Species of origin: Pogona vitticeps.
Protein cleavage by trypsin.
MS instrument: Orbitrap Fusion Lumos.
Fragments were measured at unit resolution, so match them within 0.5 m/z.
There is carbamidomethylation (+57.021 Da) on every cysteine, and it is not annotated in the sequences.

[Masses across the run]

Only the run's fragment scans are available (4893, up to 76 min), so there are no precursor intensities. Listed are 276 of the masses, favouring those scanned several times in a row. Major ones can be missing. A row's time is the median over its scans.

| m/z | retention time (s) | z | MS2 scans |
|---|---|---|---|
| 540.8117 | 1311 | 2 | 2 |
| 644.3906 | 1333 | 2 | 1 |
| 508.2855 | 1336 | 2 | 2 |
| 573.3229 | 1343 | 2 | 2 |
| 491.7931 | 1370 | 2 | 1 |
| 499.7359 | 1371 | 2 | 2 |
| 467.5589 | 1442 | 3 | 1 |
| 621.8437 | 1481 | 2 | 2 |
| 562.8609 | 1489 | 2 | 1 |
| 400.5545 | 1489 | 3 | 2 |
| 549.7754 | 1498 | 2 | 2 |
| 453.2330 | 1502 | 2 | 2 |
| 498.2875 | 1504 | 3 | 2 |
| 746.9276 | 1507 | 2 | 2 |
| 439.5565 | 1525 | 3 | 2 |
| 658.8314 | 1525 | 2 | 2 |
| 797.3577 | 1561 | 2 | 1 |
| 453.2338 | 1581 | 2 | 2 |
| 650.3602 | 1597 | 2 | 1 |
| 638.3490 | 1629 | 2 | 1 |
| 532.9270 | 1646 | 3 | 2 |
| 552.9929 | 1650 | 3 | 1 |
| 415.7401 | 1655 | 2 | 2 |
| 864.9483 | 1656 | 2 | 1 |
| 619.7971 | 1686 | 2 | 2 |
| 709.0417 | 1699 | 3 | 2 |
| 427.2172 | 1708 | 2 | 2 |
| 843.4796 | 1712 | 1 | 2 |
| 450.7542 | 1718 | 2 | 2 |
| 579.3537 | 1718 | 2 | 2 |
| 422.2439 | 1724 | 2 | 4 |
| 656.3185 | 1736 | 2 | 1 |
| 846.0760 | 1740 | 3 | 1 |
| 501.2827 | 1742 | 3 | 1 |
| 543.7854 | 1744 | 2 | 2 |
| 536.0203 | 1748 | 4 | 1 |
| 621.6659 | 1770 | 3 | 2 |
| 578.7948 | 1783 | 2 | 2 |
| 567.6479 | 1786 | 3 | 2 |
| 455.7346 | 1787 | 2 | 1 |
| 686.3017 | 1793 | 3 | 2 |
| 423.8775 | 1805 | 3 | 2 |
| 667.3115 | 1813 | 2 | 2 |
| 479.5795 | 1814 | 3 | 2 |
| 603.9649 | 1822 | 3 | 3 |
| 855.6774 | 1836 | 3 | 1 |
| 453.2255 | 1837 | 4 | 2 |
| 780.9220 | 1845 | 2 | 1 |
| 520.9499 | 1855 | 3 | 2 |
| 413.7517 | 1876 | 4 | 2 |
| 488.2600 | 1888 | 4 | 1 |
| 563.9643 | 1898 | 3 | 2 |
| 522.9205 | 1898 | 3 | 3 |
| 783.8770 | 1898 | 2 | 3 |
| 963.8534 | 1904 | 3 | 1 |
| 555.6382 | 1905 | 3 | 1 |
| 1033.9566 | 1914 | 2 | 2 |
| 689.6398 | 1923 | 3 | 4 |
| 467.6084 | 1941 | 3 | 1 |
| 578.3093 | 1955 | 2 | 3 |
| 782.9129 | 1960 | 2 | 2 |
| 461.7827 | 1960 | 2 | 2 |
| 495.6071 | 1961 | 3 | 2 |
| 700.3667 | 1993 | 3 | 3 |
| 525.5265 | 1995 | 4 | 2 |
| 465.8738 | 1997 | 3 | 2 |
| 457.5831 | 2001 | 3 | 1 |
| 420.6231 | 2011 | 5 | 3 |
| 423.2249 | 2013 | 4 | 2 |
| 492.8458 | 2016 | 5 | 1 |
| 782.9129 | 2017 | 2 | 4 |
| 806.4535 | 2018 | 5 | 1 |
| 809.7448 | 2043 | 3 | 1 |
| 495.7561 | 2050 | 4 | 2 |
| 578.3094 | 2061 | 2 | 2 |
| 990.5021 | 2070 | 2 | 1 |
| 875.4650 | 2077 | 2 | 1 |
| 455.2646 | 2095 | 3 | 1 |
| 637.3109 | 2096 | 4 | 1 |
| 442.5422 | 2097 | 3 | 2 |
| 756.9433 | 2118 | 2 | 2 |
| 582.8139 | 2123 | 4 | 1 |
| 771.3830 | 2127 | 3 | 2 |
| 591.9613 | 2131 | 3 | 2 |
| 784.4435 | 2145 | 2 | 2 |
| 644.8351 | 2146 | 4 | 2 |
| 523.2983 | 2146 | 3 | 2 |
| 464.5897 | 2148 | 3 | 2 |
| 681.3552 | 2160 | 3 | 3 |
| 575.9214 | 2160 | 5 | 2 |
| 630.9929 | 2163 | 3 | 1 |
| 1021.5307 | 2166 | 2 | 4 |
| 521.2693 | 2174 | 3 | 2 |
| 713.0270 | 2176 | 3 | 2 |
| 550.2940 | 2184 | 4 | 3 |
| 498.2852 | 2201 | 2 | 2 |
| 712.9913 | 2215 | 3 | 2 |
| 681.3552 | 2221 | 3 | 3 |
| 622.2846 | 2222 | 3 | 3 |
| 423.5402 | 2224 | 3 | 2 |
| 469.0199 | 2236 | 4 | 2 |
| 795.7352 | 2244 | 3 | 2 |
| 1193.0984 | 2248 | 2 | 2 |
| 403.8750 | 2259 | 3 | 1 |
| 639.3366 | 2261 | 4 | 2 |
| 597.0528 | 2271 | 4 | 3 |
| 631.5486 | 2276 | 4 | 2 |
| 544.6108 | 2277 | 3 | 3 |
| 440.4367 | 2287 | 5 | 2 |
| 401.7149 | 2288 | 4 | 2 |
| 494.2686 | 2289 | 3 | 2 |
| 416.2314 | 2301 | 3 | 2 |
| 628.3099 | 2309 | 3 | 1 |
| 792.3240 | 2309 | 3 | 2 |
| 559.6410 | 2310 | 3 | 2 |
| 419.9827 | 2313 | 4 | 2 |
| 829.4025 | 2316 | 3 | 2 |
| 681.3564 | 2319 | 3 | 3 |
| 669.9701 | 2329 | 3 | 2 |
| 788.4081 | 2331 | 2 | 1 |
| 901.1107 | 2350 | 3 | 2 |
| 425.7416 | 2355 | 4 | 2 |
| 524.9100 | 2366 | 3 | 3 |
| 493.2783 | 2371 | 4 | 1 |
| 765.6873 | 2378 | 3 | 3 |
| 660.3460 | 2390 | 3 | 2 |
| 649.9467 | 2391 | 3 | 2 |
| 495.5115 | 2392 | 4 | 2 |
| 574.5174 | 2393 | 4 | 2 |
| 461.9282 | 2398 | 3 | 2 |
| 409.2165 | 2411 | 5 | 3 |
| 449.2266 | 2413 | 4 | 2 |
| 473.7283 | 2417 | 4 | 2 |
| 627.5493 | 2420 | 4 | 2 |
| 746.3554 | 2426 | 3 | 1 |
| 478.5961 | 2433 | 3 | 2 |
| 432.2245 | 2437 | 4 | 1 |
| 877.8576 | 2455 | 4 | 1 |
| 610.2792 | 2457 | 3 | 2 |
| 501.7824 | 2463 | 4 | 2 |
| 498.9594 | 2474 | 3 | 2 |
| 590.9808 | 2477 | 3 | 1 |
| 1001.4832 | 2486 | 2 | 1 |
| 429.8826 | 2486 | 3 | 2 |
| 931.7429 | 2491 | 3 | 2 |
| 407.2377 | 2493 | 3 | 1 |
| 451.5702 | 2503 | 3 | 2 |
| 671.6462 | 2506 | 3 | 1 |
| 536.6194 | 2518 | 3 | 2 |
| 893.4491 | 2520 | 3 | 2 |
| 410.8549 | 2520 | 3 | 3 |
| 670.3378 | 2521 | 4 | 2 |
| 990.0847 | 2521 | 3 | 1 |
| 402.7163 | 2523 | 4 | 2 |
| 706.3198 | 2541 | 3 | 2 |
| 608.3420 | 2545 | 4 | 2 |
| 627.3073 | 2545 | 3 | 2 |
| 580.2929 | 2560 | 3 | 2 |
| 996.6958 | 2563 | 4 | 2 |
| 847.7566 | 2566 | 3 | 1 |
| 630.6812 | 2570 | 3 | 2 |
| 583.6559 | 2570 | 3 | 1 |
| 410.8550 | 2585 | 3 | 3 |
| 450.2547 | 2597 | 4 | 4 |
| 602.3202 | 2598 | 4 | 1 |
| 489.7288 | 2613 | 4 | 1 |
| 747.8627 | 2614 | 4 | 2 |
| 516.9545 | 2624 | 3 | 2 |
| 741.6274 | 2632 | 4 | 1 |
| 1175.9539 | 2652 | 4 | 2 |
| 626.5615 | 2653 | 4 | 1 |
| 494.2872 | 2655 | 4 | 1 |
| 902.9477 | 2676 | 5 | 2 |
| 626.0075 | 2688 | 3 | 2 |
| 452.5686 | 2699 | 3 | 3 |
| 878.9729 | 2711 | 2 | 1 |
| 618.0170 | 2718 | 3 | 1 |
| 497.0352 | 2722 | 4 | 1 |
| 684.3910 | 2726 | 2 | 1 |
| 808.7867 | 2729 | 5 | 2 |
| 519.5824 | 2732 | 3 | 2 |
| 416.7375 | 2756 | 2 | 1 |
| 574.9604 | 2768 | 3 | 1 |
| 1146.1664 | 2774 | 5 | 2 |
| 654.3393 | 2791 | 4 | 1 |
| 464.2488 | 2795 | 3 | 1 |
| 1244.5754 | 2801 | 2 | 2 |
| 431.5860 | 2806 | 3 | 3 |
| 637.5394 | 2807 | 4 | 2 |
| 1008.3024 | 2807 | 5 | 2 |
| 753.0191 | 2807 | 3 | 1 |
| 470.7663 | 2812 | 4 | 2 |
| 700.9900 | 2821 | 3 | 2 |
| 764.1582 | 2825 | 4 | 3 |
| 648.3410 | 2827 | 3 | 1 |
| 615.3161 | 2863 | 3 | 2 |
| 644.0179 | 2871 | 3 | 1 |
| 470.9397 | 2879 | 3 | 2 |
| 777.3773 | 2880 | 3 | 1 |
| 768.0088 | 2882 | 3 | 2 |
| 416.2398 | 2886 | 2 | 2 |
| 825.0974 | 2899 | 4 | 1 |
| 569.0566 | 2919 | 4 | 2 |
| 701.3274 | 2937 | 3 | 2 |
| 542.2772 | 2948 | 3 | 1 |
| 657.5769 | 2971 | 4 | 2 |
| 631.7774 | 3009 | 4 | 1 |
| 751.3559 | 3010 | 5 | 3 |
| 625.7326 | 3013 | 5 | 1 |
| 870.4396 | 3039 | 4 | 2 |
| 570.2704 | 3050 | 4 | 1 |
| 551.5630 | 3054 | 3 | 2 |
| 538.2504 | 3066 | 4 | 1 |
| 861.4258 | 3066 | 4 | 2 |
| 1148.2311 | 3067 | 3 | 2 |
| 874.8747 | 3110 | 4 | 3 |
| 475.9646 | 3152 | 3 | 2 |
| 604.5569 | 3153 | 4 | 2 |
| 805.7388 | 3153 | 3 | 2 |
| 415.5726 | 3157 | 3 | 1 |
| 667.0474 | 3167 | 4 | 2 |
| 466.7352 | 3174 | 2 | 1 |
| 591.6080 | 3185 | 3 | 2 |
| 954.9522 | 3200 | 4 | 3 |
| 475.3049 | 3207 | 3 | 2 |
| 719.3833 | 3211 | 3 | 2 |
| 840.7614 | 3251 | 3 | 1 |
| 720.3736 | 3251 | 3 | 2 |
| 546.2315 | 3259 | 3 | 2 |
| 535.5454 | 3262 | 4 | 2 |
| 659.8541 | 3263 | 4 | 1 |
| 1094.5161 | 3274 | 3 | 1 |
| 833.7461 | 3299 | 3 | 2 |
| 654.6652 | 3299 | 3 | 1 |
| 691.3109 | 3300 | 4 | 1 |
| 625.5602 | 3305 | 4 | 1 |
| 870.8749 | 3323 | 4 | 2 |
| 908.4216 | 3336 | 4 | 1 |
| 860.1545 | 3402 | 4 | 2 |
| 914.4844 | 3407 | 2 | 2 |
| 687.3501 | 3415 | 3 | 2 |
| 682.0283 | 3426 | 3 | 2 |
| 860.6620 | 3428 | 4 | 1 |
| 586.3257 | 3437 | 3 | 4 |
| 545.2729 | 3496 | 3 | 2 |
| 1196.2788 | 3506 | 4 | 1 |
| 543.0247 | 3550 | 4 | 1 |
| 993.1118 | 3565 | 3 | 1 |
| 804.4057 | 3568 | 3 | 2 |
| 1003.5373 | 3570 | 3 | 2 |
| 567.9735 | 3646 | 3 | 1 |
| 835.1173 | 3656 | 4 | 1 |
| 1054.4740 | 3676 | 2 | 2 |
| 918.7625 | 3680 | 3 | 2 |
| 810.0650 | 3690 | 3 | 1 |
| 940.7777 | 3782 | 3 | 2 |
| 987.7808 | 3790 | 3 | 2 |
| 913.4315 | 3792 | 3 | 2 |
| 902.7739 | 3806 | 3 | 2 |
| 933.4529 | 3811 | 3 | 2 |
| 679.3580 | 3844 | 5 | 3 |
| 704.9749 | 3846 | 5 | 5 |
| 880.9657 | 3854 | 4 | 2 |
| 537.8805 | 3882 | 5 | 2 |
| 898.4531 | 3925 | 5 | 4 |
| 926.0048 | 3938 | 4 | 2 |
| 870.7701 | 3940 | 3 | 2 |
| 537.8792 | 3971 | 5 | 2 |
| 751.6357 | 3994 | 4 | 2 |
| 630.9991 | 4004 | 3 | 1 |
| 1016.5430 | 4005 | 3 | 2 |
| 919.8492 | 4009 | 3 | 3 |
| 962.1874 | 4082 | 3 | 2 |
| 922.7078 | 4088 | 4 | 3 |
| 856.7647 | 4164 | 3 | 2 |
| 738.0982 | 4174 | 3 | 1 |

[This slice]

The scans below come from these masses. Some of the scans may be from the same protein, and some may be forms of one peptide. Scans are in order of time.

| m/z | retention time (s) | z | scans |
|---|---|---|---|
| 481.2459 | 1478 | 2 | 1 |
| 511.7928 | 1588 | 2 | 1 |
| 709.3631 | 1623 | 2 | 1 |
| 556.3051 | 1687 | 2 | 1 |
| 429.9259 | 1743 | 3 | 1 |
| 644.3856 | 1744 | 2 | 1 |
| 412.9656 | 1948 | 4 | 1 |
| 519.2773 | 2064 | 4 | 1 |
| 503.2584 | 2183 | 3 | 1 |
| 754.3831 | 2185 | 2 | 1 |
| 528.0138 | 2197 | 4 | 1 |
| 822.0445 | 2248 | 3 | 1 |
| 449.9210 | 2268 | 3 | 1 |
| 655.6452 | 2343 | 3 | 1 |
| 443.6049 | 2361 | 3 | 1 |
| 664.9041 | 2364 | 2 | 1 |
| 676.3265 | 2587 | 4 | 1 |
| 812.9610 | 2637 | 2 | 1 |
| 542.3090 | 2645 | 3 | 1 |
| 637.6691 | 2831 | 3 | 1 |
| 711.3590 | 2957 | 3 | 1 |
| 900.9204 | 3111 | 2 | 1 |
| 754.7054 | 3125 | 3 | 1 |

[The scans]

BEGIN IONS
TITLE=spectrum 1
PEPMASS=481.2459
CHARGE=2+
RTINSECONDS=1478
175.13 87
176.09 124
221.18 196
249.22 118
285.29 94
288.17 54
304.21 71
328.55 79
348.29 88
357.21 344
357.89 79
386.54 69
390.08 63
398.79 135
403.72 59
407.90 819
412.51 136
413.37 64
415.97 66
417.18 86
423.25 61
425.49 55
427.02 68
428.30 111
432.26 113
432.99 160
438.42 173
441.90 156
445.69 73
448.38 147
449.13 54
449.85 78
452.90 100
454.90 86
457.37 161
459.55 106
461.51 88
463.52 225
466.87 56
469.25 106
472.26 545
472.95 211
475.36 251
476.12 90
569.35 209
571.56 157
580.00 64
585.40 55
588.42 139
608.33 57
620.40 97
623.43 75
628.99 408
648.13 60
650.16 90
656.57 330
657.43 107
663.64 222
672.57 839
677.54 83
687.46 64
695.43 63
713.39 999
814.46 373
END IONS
Candidate: FTGSHKER (95%)
Fragment matches: y1 at 175.13 | a2 at 221.18 | b2 at 249.22 | y4 2+ at 285.29 | b3-H2O at 288.17 | y2 at 304.21 | y6 2+ at 357.21 | y7 2+ at 407.90 | y3 at 432.26 | precursor-H2O 2+ at 472.26 | y4 at 569.35 | y5 at 656.57 | y5 isotope at 657.43 | y6-H2O at 695.43 | y6 at 713.39 | y7 at 814.46

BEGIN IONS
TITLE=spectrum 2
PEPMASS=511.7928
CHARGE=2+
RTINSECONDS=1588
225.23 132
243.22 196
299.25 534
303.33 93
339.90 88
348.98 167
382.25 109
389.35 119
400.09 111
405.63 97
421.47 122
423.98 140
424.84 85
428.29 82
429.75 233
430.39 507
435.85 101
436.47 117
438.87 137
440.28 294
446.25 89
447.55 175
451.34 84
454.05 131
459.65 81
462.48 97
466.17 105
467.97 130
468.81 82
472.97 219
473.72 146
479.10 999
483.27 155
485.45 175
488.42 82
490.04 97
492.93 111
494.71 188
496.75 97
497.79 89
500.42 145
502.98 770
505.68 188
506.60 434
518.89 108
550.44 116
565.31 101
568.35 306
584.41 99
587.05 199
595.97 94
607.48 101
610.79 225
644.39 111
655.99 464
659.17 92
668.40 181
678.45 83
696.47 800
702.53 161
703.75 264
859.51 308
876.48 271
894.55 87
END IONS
Candidate: YYKKHGVK (99%)
Fragment matches: a2 at 299.25 | y3 at 303.33 | y6 2+ at 348.98 | y7 2+ at 430.39 | y4 at 440.28 | precursor-H2O 2+ at 502.98 | b4-H2O at 565.31 | y5 at 568.35 | y6 at 696.47 | y7 at 859.51 | b7 at 876.48

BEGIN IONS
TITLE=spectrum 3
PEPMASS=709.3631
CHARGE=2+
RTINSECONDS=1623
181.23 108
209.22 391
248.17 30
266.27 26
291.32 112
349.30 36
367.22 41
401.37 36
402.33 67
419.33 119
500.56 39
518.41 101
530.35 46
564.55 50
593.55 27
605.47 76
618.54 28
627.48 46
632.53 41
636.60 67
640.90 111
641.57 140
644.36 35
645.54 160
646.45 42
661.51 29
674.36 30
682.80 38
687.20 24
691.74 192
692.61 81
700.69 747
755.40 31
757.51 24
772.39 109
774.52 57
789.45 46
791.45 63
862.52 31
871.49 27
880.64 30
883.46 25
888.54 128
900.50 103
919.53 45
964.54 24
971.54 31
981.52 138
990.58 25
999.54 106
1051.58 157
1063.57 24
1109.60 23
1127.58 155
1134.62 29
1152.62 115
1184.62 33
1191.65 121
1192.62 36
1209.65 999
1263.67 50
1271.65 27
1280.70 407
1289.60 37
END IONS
Candidate: HAGTYNQKVQGSK (99%)
Fragment matches: a2 at 181.23 | b2 at 209.22 | b3-H2O at 248.17 | b3 at 266.27 | y3 at 291.32 | b4-H2O at 349.30 | b4 at 367.22 | y4-NH3 at 402.33 | y4 at 419.33 | y5 at 518.41 | b5 at 530.35 | y11 2+ at 605.47 | y12 2+ at 640.90 | b6 at 644.36 | precursor-H2O 2+ at 700.69 | b7-NH3 at 755.40 | y7-NH3 at 757.51 | b7 at 772.39 | y7 at 774.52 | y8-NH3 at 871.49 | b8-NH3 at 883.46 | y8 at 888.54 | b8 at 900.50 | a9 at 971.54 | b9-H2O at 981.52 | b9 at 999.54 | y9 at 1051.58 | b10-H2O at 1109.60 | b10 at 1127.58 | y10-H2O at 1134.62 | y10 at 1152.62 | b11 at 1184.62 | y11-H2O at 1191.65 | y11 at 1209.65 | y12-NH3 at 1263.67 | b12 at 1271.65 | y12 at 1280.70

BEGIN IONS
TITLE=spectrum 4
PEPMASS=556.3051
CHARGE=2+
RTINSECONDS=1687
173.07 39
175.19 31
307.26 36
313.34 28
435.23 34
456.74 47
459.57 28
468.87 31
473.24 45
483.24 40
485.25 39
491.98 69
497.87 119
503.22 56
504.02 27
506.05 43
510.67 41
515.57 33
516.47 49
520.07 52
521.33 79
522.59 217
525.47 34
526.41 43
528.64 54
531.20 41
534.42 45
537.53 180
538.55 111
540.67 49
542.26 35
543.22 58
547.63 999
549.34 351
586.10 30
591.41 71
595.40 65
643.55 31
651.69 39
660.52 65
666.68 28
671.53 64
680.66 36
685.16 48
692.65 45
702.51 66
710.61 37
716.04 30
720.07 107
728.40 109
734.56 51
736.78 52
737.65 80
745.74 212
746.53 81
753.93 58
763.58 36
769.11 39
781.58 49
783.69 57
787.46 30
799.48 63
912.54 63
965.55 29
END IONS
Candidate: QALAHGVKCK (99%)
Fragment matches: y2 at 307.26 | b3 at 313.34 | y3 at 435.23 | b5-H2O at 503.22 | b5 at 521.33 | y4 at 534.42 | precursor-H2O 2+ at 547.63 | y5 at 591.41 | y6 at 728.40 | b8-H2O at 787.46 | y7 at 799.48 | y8 at 912.54 | b9 at 965.55

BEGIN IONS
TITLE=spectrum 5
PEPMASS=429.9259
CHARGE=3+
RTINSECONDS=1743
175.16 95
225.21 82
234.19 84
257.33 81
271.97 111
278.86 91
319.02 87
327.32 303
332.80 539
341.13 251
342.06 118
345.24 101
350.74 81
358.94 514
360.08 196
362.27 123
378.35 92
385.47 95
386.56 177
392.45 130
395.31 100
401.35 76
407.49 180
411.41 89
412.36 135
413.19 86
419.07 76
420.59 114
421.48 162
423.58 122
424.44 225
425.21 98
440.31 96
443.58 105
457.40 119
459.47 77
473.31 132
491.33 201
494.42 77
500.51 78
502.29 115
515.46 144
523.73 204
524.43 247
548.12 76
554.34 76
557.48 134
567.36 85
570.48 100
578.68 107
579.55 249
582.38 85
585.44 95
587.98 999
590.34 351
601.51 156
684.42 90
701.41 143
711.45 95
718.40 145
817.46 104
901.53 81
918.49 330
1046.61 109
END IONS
Candidate: IKKTVQVEQSK (99%)
Fragment matches: b2-NH3 at 225.21 | y2 at 234.19 | y3-NH3 at 345.24 | y3 at 362.27 | y4 at 491.33 | y9 2+ at 523.73 | b5 at 570.48 | y10 2+ at 587.98 | y5 at 590.34 | y6-NH3 at 701.41 | y6 at 718.40 | y7 at 817.46 | y8-NH3 at 901.53 | y8 at 918.49 | y9 at 1046.61

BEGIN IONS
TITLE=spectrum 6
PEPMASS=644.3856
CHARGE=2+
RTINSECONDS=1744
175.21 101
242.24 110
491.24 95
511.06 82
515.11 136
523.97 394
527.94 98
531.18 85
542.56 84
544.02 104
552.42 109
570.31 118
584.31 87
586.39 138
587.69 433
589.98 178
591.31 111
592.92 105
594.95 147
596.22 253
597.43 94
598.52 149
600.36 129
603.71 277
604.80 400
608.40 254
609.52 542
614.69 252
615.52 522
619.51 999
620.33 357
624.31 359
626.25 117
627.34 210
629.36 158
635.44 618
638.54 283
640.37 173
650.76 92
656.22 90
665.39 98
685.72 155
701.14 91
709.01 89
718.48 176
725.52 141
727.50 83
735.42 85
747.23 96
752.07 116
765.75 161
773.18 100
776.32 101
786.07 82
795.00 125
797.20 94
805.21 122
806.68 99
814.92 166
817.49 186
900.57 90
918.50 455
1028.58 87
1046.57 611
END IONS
The same neutral mass as scan 5, in a different charge state and at about the same time. The peaks in common include that scan's b5, y4, y6, y7, y8, y9, y9 2+ and y10 2+.
Candidate: IKKTVQVEQSK (99%)
Fragment matches: b2 at 242.24 | y4 at 491.24 | y9 2+ at 523.97 | b5-H2O at 552.42 | b5 at 570.31 | y10 2+ at 587.69 | precursor-H2O 2+ at 635.44 | y6 at 718.48 | y7 at 817.49 | y8 at 918.50 | y9-H2O at 1028.58 | y9 at 1046.57

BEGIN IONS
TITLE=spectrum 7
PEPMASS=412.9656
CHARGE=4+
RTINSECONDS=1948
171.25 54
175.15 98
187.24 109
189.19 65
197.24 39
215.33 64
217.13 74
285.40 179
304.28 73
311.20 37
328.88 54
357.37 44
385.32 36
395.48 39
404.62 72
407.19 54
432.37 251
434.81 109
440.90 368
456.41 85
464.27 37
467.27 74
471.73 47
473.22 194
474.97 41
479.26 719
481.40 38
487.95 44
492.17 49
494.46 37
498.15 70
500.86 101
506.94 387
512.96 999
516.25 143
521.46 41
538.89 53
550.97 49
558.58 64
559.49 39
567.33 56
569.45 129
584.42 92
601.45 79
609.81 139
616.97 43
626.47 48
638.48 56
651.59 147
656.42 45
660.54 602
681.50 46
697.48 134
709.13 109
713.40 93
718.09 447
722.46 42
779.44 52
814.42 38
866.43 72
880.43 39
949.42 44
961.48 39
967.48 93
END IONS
Relative to scan 1, the neutral mass is about 687.36 Da heavier. The peaks in common include that scan's y1, y2, y3, y4, y4 2+, y5, y6 and y7.
Candidate: LTDTTRFTGSHKER (99%)
Fragment matches: y1 at 175.15 | a2 at 187.24 | b2-H2O at 197.24 | b2 at 215.33 | y4 2+ at 285.40 | y2 at 304.28 | y3 at 432.37 | y11 3+ at 440.90 | y12 3+ at 479.26 | y8 2+ at 481.40 | y13 3+ at 512.96 | y4 at 569.45 | y5-H2O at 638.48 | y11-H2O 2+ at 651.59 | y5 at 656.42 | y11 2+ at 660.54 | y12-H2O 2+ at 709.13 | y6 at 713.40 | y12 2+ at 718.09 | y7 at 814.42 | y8 at 961.48

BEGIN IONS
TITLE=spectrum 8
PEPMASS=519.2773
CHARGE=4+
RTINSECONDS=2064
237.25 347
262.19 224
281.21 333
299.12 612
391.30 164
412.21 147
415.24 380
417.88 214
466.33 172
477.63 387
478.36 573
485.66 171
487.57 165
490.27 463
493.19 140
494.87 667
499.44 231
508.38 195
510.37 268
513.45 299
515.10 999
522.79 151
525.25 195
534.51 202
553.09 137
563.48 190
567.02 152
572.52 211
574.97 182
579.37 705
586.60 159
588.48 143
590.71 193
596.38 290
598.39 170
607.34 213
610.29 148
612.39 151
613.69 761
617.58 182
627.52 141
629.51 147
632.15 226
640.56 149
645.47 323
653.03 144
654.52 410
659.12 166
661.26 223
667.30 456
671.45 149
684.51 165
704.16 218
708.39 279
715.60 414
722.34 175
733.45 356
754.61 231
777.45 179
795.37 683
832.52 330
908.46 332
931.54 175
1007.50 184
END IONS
Candidate: VHTTKTVDGKVISETSESR (99%)
Fragment matches: b2 at 237.25 | y2 at 262.19 | y3 at 391.30 | y4 at 478.36 | precursor-H2O 4+ at 515.10 | b10 2+ at 534.51 | b11-H2O 2+ at 574.97 | y5 at 579.37 | y17 3+ at 613.69 | b12 2+ at 640.56 | y12 2+ at 654.52 | y13 2+ at 704.16 | y6 at 708.39 | y14 2+ at 754.61 | y7-H2O at 777.45 | y7 at 795.37 | y8 at 908.46 | y9 at 1007.50

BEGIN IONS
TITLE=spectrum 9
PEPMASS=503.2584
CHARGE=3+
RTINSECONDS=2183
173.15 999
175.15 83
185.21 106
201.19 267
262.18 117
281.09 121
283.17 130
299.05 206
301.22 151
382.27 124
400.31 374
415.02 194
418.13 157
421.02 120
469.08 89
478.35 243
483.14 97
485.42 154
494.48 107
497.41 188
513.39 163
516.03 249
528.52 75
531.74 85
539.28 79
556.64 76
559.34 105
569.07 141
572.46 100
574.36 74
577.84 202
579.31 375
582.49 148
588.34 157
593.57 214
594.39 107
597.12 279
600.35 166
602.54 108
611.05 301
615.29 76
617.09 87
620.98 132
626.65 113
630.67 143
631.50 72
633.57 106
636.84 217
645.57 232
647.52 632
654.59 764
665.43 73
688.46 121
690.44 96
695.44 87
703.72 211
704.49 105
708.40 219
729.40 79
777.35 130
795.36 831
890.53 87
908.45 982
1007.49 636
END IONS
Compared with scan 8, this peptide measures about 566.33 Da lighter. Recurring here: scan 8's y2, y4, y5, y6, y7, y8, y9 and y12 2+.
Candidate: TVDGKVISETSESR (99%)
Fragment matches: a2 at 173.15 | y1 at 175.15 | b2 at 201.19 | y2 at 262.18 | y4 at 478.35 | precursor-H2O 3+ at 497.41 | b10 2+ at 516.03 | b11 2+ or y10-H2O 2+ at 559.34 | y5 at 579.31 | y11 2+ at 597.12 | b6 at 600.35 | y12 2+ at 654.59 | y6 at 708.40 | y7 at 795.36 | y8 at 908.45 | y9 at 1007.49

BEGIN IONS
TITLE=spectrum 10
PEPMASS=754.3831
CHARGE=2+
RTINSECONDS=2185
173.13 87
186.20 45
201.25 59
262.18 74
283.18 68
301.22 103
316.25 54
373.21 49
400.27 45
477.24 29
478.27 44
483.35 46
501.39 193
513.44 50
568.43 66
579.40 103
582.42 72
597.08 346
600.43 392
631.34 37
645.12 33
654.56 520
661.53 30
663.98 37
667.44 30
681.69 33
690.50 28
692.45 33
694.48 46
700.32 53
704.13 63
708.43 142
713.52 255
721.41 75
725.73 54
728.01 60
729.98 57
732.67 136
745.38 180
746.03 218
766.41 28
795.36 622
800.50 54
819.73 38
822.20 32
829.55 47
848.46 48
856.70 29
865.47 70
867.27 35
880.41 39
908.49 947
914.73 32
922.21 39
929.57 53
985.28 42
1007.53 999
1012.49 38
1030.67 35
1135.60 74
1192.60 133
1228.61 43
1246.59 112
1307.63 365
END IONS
Same neutral mass as scan 9, at another charge and at about the same time. Shared peaks include scan 9's y4, y5, y6, y7, y8, y9, y11 2+ and y12 2+.
Candidate: TVDGKVISETSESR (99%)
Fragment matches: a2 at 173.13 | b2 at 201.25 | y2 at 262.18 | b3 at 316.25 | y4 at 478.27 | b5-H2O at 483.35 | b5 at 501.39 | y10 2+ at 568.43 | y5 at 579.40 | b6-H2O at 582.42 | y11 2+ at 597.08 | b6 at 600.43 | y12 2+ at 654.56 | y6 at 708.43 | b7 at 713.52 | precursor-H2O 2+ at 745.38 | y7 at 795.36 | b8 at 800.50 | y8 at 908.49 | b9 at 929.57 | y9 at 1007.53 | b10-H2O at 1012.49 | b10 at 1030.67 | y10 at 1135.60 | y11 at 1192.60 | b12-H2O at 1228.61 | b12 at 1246.59 | y12 at 1307.63

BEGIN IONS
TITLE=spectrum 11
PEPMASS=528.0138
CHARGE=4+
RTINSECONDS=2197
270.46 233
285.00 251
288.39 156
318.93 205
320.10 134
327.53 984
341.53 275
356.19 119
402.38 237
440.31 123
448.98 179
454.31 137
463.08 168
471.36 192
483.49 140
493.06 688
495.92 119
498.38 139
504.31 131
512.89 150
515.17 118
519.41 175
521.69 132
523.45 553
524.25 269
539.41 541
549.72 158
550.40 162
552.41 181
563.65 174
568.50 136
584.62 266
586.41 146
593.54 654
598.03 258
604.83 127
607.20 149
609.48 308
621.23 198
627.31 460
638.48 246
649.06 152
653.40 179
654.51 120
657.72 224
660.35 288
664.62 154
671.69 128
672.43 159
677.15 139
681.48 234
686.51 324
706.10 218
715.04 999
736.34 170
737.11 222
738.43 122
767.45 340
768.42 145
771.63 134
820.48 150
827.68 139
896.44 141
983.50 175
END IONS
Candidate: KREGPIGGESDSEEVHNIR (99%)
Fragment matches: y2 at 288.39 | b6 2+ at 341.53 | y3 at 402.38 | b9 2+ at 463.08 | b4 at 471.36 | y4 at 539.41 | y10 2+ at 593.54 | y5 at 638.48 | b6 at 681.48 | y12 2+ at 686.51 | y13 2+ at 715.04 | b14 2+ at 736.34 | b7 at 738.43 | y6 at 767.45 | y6 isotope at 768.42 | y14 2+ at 771.63 | y7 at 896.44 | y8 at 983.50

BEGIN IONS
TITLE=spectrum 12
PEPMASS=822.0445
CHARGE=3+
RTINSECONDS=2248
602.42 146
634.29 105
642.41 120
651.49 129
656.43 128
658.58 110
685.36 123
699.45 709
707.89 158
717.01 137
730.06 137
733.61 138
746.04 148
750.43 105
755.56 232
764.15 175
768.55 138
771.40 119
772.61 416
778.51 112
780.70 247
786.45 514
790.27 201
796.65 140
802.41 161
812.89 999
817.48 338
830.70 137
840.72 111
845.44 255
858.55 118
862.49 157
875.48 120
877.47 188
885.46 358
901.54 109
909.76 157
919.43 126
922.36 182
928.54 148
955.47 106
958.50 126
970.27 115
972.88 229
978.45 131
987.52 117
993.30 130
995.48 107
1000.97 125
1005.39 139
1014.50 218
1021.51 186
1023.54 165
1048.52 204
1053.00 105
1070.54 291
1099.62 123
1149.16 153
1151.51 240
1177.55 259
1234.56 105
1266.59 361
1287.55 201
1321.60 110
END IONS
Candidate: TGQRAQENYEGSEEVSPPQTKE (99%)
Fragment matches: y5 at 602.42 | b6 at 642.41 | y6 at 699.45 | b7 at 771.40 | y7 at 786.45 | b14 2+ or y14 2+ at 790.27 | y8 or b8 at 885.46 | y9 at 1014.50 | b9 at 1048.52 | b10 at 1177.55 | b11 at 1234.56 | y12 at 1287.55 | b12 at 1321.60

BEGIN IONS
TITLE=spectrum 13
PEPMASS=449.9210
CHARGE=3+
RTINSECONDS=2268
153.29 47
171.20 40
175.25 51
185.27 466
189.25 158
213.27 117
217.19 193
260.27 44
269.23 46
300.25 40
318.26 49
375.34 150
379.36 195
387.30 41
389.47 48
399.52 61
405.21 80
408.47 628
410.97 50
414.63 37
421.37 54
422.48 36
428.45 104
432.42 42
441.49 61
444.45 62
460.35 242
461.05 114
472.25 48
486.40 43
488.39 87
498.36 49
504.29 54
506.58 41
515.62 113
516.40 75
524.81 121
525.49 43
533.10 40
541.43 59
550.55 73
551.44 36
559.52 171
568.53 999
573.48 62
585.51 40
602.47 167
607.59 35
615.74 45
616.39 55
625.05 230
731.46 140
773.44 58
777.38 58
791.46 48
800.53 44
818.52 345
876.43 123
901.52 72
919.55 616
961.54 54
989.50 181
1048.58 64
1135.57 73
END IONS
Candidate: VISETSESRVLK (99%)
Fragment matches: a2 at 185.27 | b2 at 213.27 | y2 at 260.27 | b3 at 300.25 | y10 3+ at 379.36 | b8-H2O 2+ at 408.47 | y8 2+ at 460.35 | y4-NH3 at 498.36 | y9 2+ at 524.81 | y10-H2O 2+ at 559.52 | y10 2+ at 568.53 | y5-NH3 at 585.51 | y5 at 602.47 | y11 2+ at 625.05 | y6 at 731.46 | y7-H2O at 800.53 | y7 at 818.52 | y8-H2O at 901.52 | y8 at 919.55 | b9 at 989.50 | y9 at 1048.58 | y10 at 1135.57

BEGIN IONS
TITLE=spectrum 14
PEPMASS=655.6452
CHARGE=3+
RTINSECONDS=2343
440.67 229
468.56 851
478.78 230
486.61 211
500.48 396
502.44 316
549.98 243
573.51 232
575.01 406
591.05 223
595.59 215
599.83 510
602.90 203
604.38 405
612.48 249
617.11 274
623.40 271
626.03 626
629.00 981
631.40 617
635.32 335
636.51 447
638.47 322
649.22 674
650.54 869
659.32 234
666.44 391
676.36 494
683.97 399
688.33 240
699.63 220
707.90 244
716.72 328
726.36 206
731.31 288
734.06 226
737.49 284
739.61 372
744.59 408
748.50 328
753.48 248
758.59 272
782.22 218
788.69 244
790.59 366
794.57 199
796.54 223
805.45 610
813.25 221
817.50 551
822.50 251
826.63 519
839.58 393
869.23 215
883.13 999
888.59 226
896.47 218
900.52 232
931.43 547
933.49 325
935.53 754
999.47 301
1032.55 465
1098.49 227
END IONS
Candidate: RQFEDEKTNWEAQQR (99%)
Fragment matches: y4 at 502.44 | b9 2+ at 575.01 | y5 at 631.40 | b5 at 676.36 | b6 at 805.45 | y6 at 817.50 | y7 at 931.43 | b7 at 933.49 | y8 at 1032.55

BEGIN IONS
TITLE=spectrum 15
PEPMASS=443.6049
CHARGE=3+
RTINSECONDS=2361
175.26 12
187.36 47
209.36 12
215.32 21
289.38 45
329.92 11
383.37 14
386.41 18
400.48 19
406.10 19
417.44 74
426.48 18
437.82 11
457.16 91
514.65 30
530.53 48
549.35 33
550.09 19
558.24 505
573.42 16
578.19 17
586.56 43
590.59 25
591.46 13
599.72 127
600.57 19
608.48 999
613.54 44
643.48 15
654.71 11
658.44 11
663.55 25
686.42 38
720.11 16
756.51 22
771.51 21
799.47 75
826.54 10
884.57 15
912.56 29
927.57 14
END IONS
Candidate: ITSDRLLIKGGR (99%)
Fragment matches: a2 at 187.36 | y3 at 289.38 | y8 2+ or b8 2+ at 457.16 | y9 2+ at 514.65 | y5 at 530.53 | y10 2+ at 558.24 | y11-H2O 2+ at 599.72 | y11 2+ at 608.48 | b6 at 686.42 | y7 at 756.51 | b7 at 799.47

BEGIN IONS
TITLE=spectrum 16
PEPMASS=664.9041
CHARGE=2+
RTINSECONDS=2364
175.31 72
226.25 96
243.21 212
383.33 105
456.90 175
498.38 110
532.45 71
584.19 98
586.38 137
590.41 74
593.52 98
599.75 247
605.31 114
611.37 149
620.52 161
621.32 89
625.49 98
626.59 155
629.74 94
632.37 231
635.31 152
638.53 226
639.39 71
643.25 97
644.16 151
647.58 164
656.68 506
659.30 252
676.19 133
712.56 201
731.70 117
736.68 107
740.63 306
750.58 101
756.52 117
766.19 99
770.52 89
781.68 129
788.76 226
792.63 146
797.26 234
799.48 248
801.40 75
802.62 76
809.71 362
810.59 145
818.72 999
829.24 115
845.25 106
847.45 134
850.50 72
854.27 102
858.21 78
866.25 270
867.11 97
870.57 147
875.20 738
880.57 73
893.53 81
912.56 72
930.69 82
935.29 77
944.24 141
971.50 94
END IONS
Candidate: ITSDRLLIKGGR (90%)
Fragment matches: y1 at 175.31 | y8 2+ or b8 2+ at 456.90 | y6 at 643.25 | y7 at 756.52 | b7 at 799.48

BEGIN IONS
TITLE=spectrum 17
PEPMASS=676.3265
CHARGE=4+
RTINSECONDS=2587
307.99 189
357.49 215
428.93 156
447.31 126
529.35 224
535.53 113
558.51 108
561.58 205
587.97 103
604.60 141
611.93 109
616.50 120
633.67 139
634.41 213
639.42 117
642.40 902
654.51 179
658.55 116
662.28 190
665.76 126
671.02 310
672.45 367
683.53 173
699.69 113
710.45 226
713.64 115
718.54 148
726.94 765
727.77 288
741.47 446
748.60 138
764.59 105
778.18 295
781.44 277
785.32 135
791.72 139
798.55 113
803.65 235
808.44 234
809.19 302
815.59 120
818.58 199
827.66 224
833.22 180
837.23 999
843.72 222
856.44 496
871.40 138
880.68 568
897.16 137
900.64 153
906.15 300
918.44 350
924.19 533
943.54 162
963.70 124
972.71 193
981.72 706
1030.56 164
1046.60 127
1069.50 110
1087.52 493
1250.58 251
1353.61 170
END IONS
Candidate: AGREDLVDSSGYVSGYKHAGTYNQK (99%)
Fragment matches: b8 2+ at 428.93 | b5 at 529.35 | y15 3+ at 558.51 | b6 at 642.40 | y6 at 710.45 | y13 2+ at 726.94 | b7 at 741.47 | y7 at 781.44 | y14 2+ at 808.44 | y15 2+ at 837.23 | b8 at 856.44 | y16 2+ at 880.68 | y8 at 918.44 | y17 2+ at 924.19 | b9 at 943.54 | y18 2+ at 981.72 | b10 at 1030.56 | y9 at 1046.60 | b11-H2O at 1069.50 | b11 at 1087.52 | b12 at 1250.58 | y12 at 1353.61

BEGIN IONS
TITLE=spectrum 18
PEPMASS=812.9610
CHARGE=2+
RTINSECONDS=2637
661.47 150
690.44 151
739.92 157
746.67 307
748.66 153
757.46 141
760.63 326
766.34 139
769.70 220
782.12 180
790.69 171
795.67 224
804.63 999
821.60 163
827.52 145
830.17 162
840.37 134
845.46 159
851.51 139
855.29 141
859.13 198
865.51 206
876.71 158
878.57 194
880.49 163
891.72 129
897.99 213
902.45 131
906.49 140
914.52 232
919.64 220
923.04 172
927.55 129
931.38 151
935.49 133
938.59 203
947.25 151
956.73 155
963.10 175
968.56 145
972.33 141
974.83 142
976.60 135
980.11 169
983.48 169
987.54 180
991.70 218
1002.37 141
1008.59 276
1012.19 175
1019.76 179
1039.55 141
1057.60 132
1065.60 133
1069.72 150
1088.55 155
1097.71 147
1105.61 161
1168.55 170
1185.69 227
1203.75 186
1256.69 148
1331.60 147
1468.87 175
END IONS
Candidate: RIVAPPGGRSNITSLS (99%)
Fragment matches: b8 at 748.66 | b15 2+ at 760.63 | b10 or y10 at 991.70 | y11 at 1088.55 | b11 at 1105.61 | y12 at 1185.69 | y13 at 1256.69 | y15 at 1468.87

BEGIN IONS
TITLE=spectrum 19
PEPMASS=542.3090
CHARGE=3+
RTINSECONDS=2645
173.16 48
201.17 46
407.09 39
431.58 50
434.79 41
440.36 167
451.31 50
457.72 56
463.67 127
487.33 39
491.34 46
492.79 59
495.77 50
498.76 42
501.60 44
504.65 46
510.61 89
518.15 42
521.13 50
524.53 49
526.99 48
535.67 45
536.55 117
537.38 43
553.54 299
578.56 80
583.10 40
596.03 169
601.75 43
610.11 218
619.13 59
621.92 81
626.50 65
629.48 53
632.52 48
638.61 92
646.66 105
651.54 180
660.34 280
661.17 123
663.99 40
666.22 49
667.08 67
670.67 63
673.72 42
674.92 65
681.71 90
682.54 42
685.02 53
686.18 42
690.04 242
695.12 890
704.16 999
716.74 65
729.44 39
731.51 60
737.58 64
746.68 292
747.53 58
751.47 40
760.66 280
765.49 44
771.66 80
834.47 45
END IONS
Candidate: RIVAPPGGRSNITSLS (99%)
Fragment matches: y2-H2O at 201.17 | b4 at 440.36 | b11 2+ at 553.54 | b12 2+ at 610.11 | b13-H2O 2+ at 651.54 | b13 2+ at 660.34 | b14-H2O 2+ at 695.12 | b14 2+ at 704.16 | b15 2+ at 760.66

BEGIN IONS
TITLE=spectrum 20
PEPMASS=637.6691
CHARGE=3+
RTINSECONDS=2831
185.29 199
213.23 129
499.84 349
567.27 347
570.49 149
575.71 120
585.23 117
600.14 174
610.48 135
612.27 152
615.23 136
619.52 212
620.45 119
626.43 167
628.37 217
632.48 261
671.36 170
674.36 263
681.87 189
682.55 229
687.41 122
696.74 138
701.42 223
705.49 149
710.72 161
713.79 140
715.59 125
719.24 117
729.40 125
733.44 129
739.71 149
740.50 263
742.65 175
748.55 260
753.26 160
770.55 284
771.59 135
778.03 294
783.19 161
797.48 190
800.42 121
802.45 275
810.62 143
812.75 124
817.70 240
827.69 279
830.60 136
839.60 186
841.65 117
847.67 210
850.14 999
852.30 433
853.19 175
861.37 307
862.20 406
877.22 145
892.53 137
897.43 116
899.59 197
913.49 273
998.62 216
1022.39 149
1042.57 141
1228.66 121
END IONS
Candidate: IVYGHLDDPVKQEIER (99%)
Fragment matches: b2 at 213.23 | y8 2+ at 499.84 | y14 3+ at 567.27 | b5 at 570.49 | b11-H2O 2+ at 610.48 | y10 2+ at 615.23 | b11 2+ at 619.52 | y11 2+ at 671.36 | y5 at 674.36 | y6 at 802.45 | y14 2+ at 850.14 | y15 2+ at 899.59 | b8 at 913.49 | y8 at 998.62 | y10 at 1228.66

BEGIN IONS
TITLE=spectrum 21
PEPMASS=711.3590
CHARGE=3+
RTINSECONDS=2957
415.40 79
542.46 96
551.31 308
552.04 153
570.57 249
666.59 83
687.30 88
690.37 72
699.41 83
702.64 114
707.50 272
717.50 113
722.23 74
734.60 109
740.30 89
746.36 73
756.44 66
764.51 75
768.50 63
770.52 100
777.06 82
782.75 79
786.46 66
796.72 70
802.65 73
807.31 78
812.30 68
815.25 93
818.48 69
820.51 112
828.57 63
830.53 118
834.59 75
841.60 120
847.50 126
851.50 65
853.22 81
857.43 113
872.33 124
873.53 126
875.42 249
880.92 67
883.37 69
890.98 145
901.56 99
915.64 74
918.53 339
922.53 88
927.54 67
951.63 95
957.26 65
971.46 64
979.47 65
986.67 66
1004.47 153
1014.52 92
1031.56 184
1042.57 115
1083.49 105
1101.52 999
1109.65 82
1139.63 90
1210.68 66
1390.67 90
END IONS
Candidate: AIGKDNFTAIPEGTNGIEER (90%)
Fragment matches: y10-H2O 2+ at 542.46 | y10 2+ at 551.31 | b14-H2O 2+ or y6-H2O at 699.41 | y6 at 717.50 | b7 at 746.36 | b15-H2O 2+ at 756.44 | y7 at 818.48 | b17-H2O 2+ at 841.60 | b8 at 847.50 | y8-H2O at 857.43 | y8 at 875.42 | b9 at 918.53 | b19 2+ at 979.47 | y9 at 1004.47 | b10-NH3 at 1014.52 | b10 at 1031.56 | y10-H2O at 1083.49 | y10 at 1101.52

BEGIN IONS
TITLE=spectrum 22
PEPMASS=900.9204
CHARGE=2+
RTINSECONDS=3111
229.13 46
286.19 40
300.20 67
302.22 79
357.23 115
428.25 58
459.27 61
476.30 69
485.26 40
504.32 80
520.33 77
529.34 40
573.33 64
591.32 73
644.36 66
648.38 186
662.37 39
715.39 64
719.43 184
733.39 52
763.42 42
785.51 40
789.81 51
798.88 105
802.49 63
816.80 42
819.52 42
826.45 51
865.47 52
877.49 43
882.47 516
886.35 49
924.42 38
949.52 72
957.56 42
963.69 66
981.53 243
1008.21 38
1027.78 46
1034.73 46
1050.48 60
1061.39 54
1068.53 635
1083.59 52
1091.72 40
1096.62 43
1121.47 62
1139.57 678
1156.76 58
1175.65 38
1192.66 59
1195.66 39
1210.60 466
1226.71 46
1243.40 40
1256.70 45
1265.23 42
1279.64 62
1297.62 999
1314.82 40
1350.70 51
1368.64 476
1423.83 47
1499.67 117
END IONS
Candidate: FGPMASAASVYAGAGGSGSR (99%)
Fragment matches: a5 at 476.30 | b5 at 504.32 | y6 at 520.33 | b7-H2O at 644.36 | y8 at 648.38 | b7 at 662.37 | b8-H2O at 715.39 | y9 at 719.43 | b8 at 733.39 | y18 2+ at 798.88 | b9-H2O at 802.49 | y10-NH3 at 865.47 | y10 at 882.47 | y11 at 981.53 | y12-H2O at 1050.48 | y12 at 1068.53 | y13 at 1139.57 | y14 at 1210.60 | y15-H2O at 1279.64 | y15 at 1297.62 | y16-H2O at 1350.70 | y16 at 1368.64 | y17 at 1499.67

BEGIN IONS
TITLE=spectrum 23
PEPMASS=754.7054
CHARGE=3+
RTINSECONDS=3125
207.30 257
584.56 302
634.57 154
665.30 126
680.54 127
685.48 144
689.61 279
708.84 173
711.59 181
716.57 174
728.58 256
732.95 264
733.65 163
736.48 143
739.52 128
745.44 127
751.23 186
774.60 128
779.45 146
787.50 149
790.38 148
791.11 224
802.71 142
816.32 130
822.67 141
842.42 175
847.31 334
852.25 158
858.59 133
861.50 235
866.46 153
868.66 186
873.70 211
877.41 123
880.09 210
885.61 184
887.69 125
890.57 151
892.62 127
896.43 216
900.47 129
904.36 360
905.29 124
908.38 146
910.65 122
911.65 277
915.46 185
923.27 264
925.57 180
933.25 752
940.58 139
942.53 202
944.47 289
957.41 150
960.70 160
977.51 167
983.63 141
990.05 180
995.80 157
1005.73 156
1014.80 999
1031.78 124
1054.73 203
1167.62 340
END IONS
Candidate: SFYGDLDSPLPKGEAGGPPTTR (99%)
Fragment matches: a2 at 207.30 | y12 2+ at 584.56 | b6-H2O at 665.30 | b13-H2O 2+ or y14-H2O 2+ at 680.54 | y7 at 685.48 | b13 2+ or y14 2+ at 689.61 | y15 2+ at 732.95 | y16 2+ at 790.38 | y17 2+ at 847.31 | y9 at 885.61 | y18 2+ at 904.36 | y10-NH3 at 925.57 | y19 2+ at 933.25 | y10 at 942.53 | y20 2+ at 1014.80 | y12 at 1167.62

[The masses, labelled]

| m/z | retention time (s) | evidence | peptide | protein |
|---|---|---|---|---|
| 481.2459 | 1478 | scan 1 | FTGSHKER | TPPP |
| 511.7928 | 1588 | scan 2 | YYKKHGVK | ACO2 |
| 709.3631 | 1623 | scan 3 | HAGTYNQKVQGSK | TPPP |
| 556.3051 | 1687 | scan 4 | QALAHGVKCK | ACO2 |
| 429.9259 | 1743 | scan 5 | IKKTVQVEQSK | SEPTIN7 |
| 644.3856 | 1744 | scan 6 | IKKTVQVEQSK | SEPTIN7 |
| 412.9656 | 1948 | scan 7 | LTDTTRFTGSHKER | TPPP |
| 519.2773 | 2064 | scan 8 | VHTTKTVDGKVISETSESR | KRT18 (or a close relative) |
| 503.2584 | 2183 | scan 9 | TVDGKVISETSESR | KRT18 (or a close relative) |
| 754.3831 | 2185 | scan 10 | TVDGKVISETSESR | KRT18 (or a close relative) |
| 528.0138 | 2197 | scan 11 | KREGPIGGESDSEEVHNIR | Microtubule cross-linking factor 3 isoform X1 (A0ABM5FTH0) |
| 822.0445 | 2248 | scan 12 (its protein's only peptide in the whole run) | TGQRAQENYEGSEEVSPPQTKE | USP9X (rests on one peptide) |
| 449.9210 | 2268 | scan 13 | VISETSESRVLK | KRT18 (or a close relative) |
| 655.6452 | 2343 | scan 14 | RQFEDEKTNWEAQQR | SEPTIN7 |
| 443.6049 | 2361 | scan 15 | ITSDRLLIKGGR | DPYSL3 |
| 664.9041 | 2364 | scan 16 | ITSDRLLIKGGR | DPYSL3 |
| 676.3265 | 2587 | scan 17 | AGREDLVDSSGYVSGYKHAGTYNQK | TPPP |
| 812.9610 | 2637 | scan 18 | RIVAPPGGRSNITSLS | DPYSL3 |
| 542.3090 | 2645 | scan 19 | RIVAPPGGRSNITSLS | DPYSL3 |
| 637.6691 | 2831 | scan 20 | IVYGHLDDPVKQEIER | ACO2 |
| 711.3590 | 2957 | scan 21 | AIGKDNFTAIPEGTNGIEER | DPYSL3 |
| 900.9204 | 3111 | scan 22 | FGPMASAASVYAGAGGSGSR | KRT18 (or a close relative) |
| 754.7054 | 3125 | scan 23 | SFYGDLDSPLPKGEAGGPPTTR | Microtubule cross-linking factor 3 isoform X1 (A0ABM5FTH0) |

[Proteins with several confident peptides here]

- Scans 1, 3, 7 and 17: 4 peptides of Tubulin polymerization-promoting protein (TPPP, A0A6J0VEI4). These scans cover residues 165-178 and 189-218 of its 218 residues.
- Scans 2, 4 and 20: 3 peptides of Aconitate hydratase, mitochondrial (ACO2, A0A6J0T4R1). These scans cover residues 71-86, 404-413 and 651-658 of its 783 residues.
- Scans 5, 6 and 14: 2 peptides of Septin (SEPTIN7, A0ABM5GQE5). These scans cover residues 34-44 and 356-370 of its 391 residues.
- Scans 8, 9, 10, 13 and 22: 4 peptides of Keratin, type I cytoskeletal 18 (KRT18, A0A6J0SL64). These scans cover residues 24-43 and 415-436 of its 437 residues.
- Scans 11 and 23: 2 peptides of Microtubule cross-linking factor 3 isoform X1 (LOC110083928, A0ABM5FTH0). These scans cover residues 292-313 and 502-520 of its 677 residues.
- Scans 15, 16, 18, 19 and 21: 3 peptides of Dihydropyrimidinase-related protein 3 isoform X2 (DPYSL3, A0A6J0USN3). These scans cover residues 14-25, 344-363 and 557-572 of its 572 residues.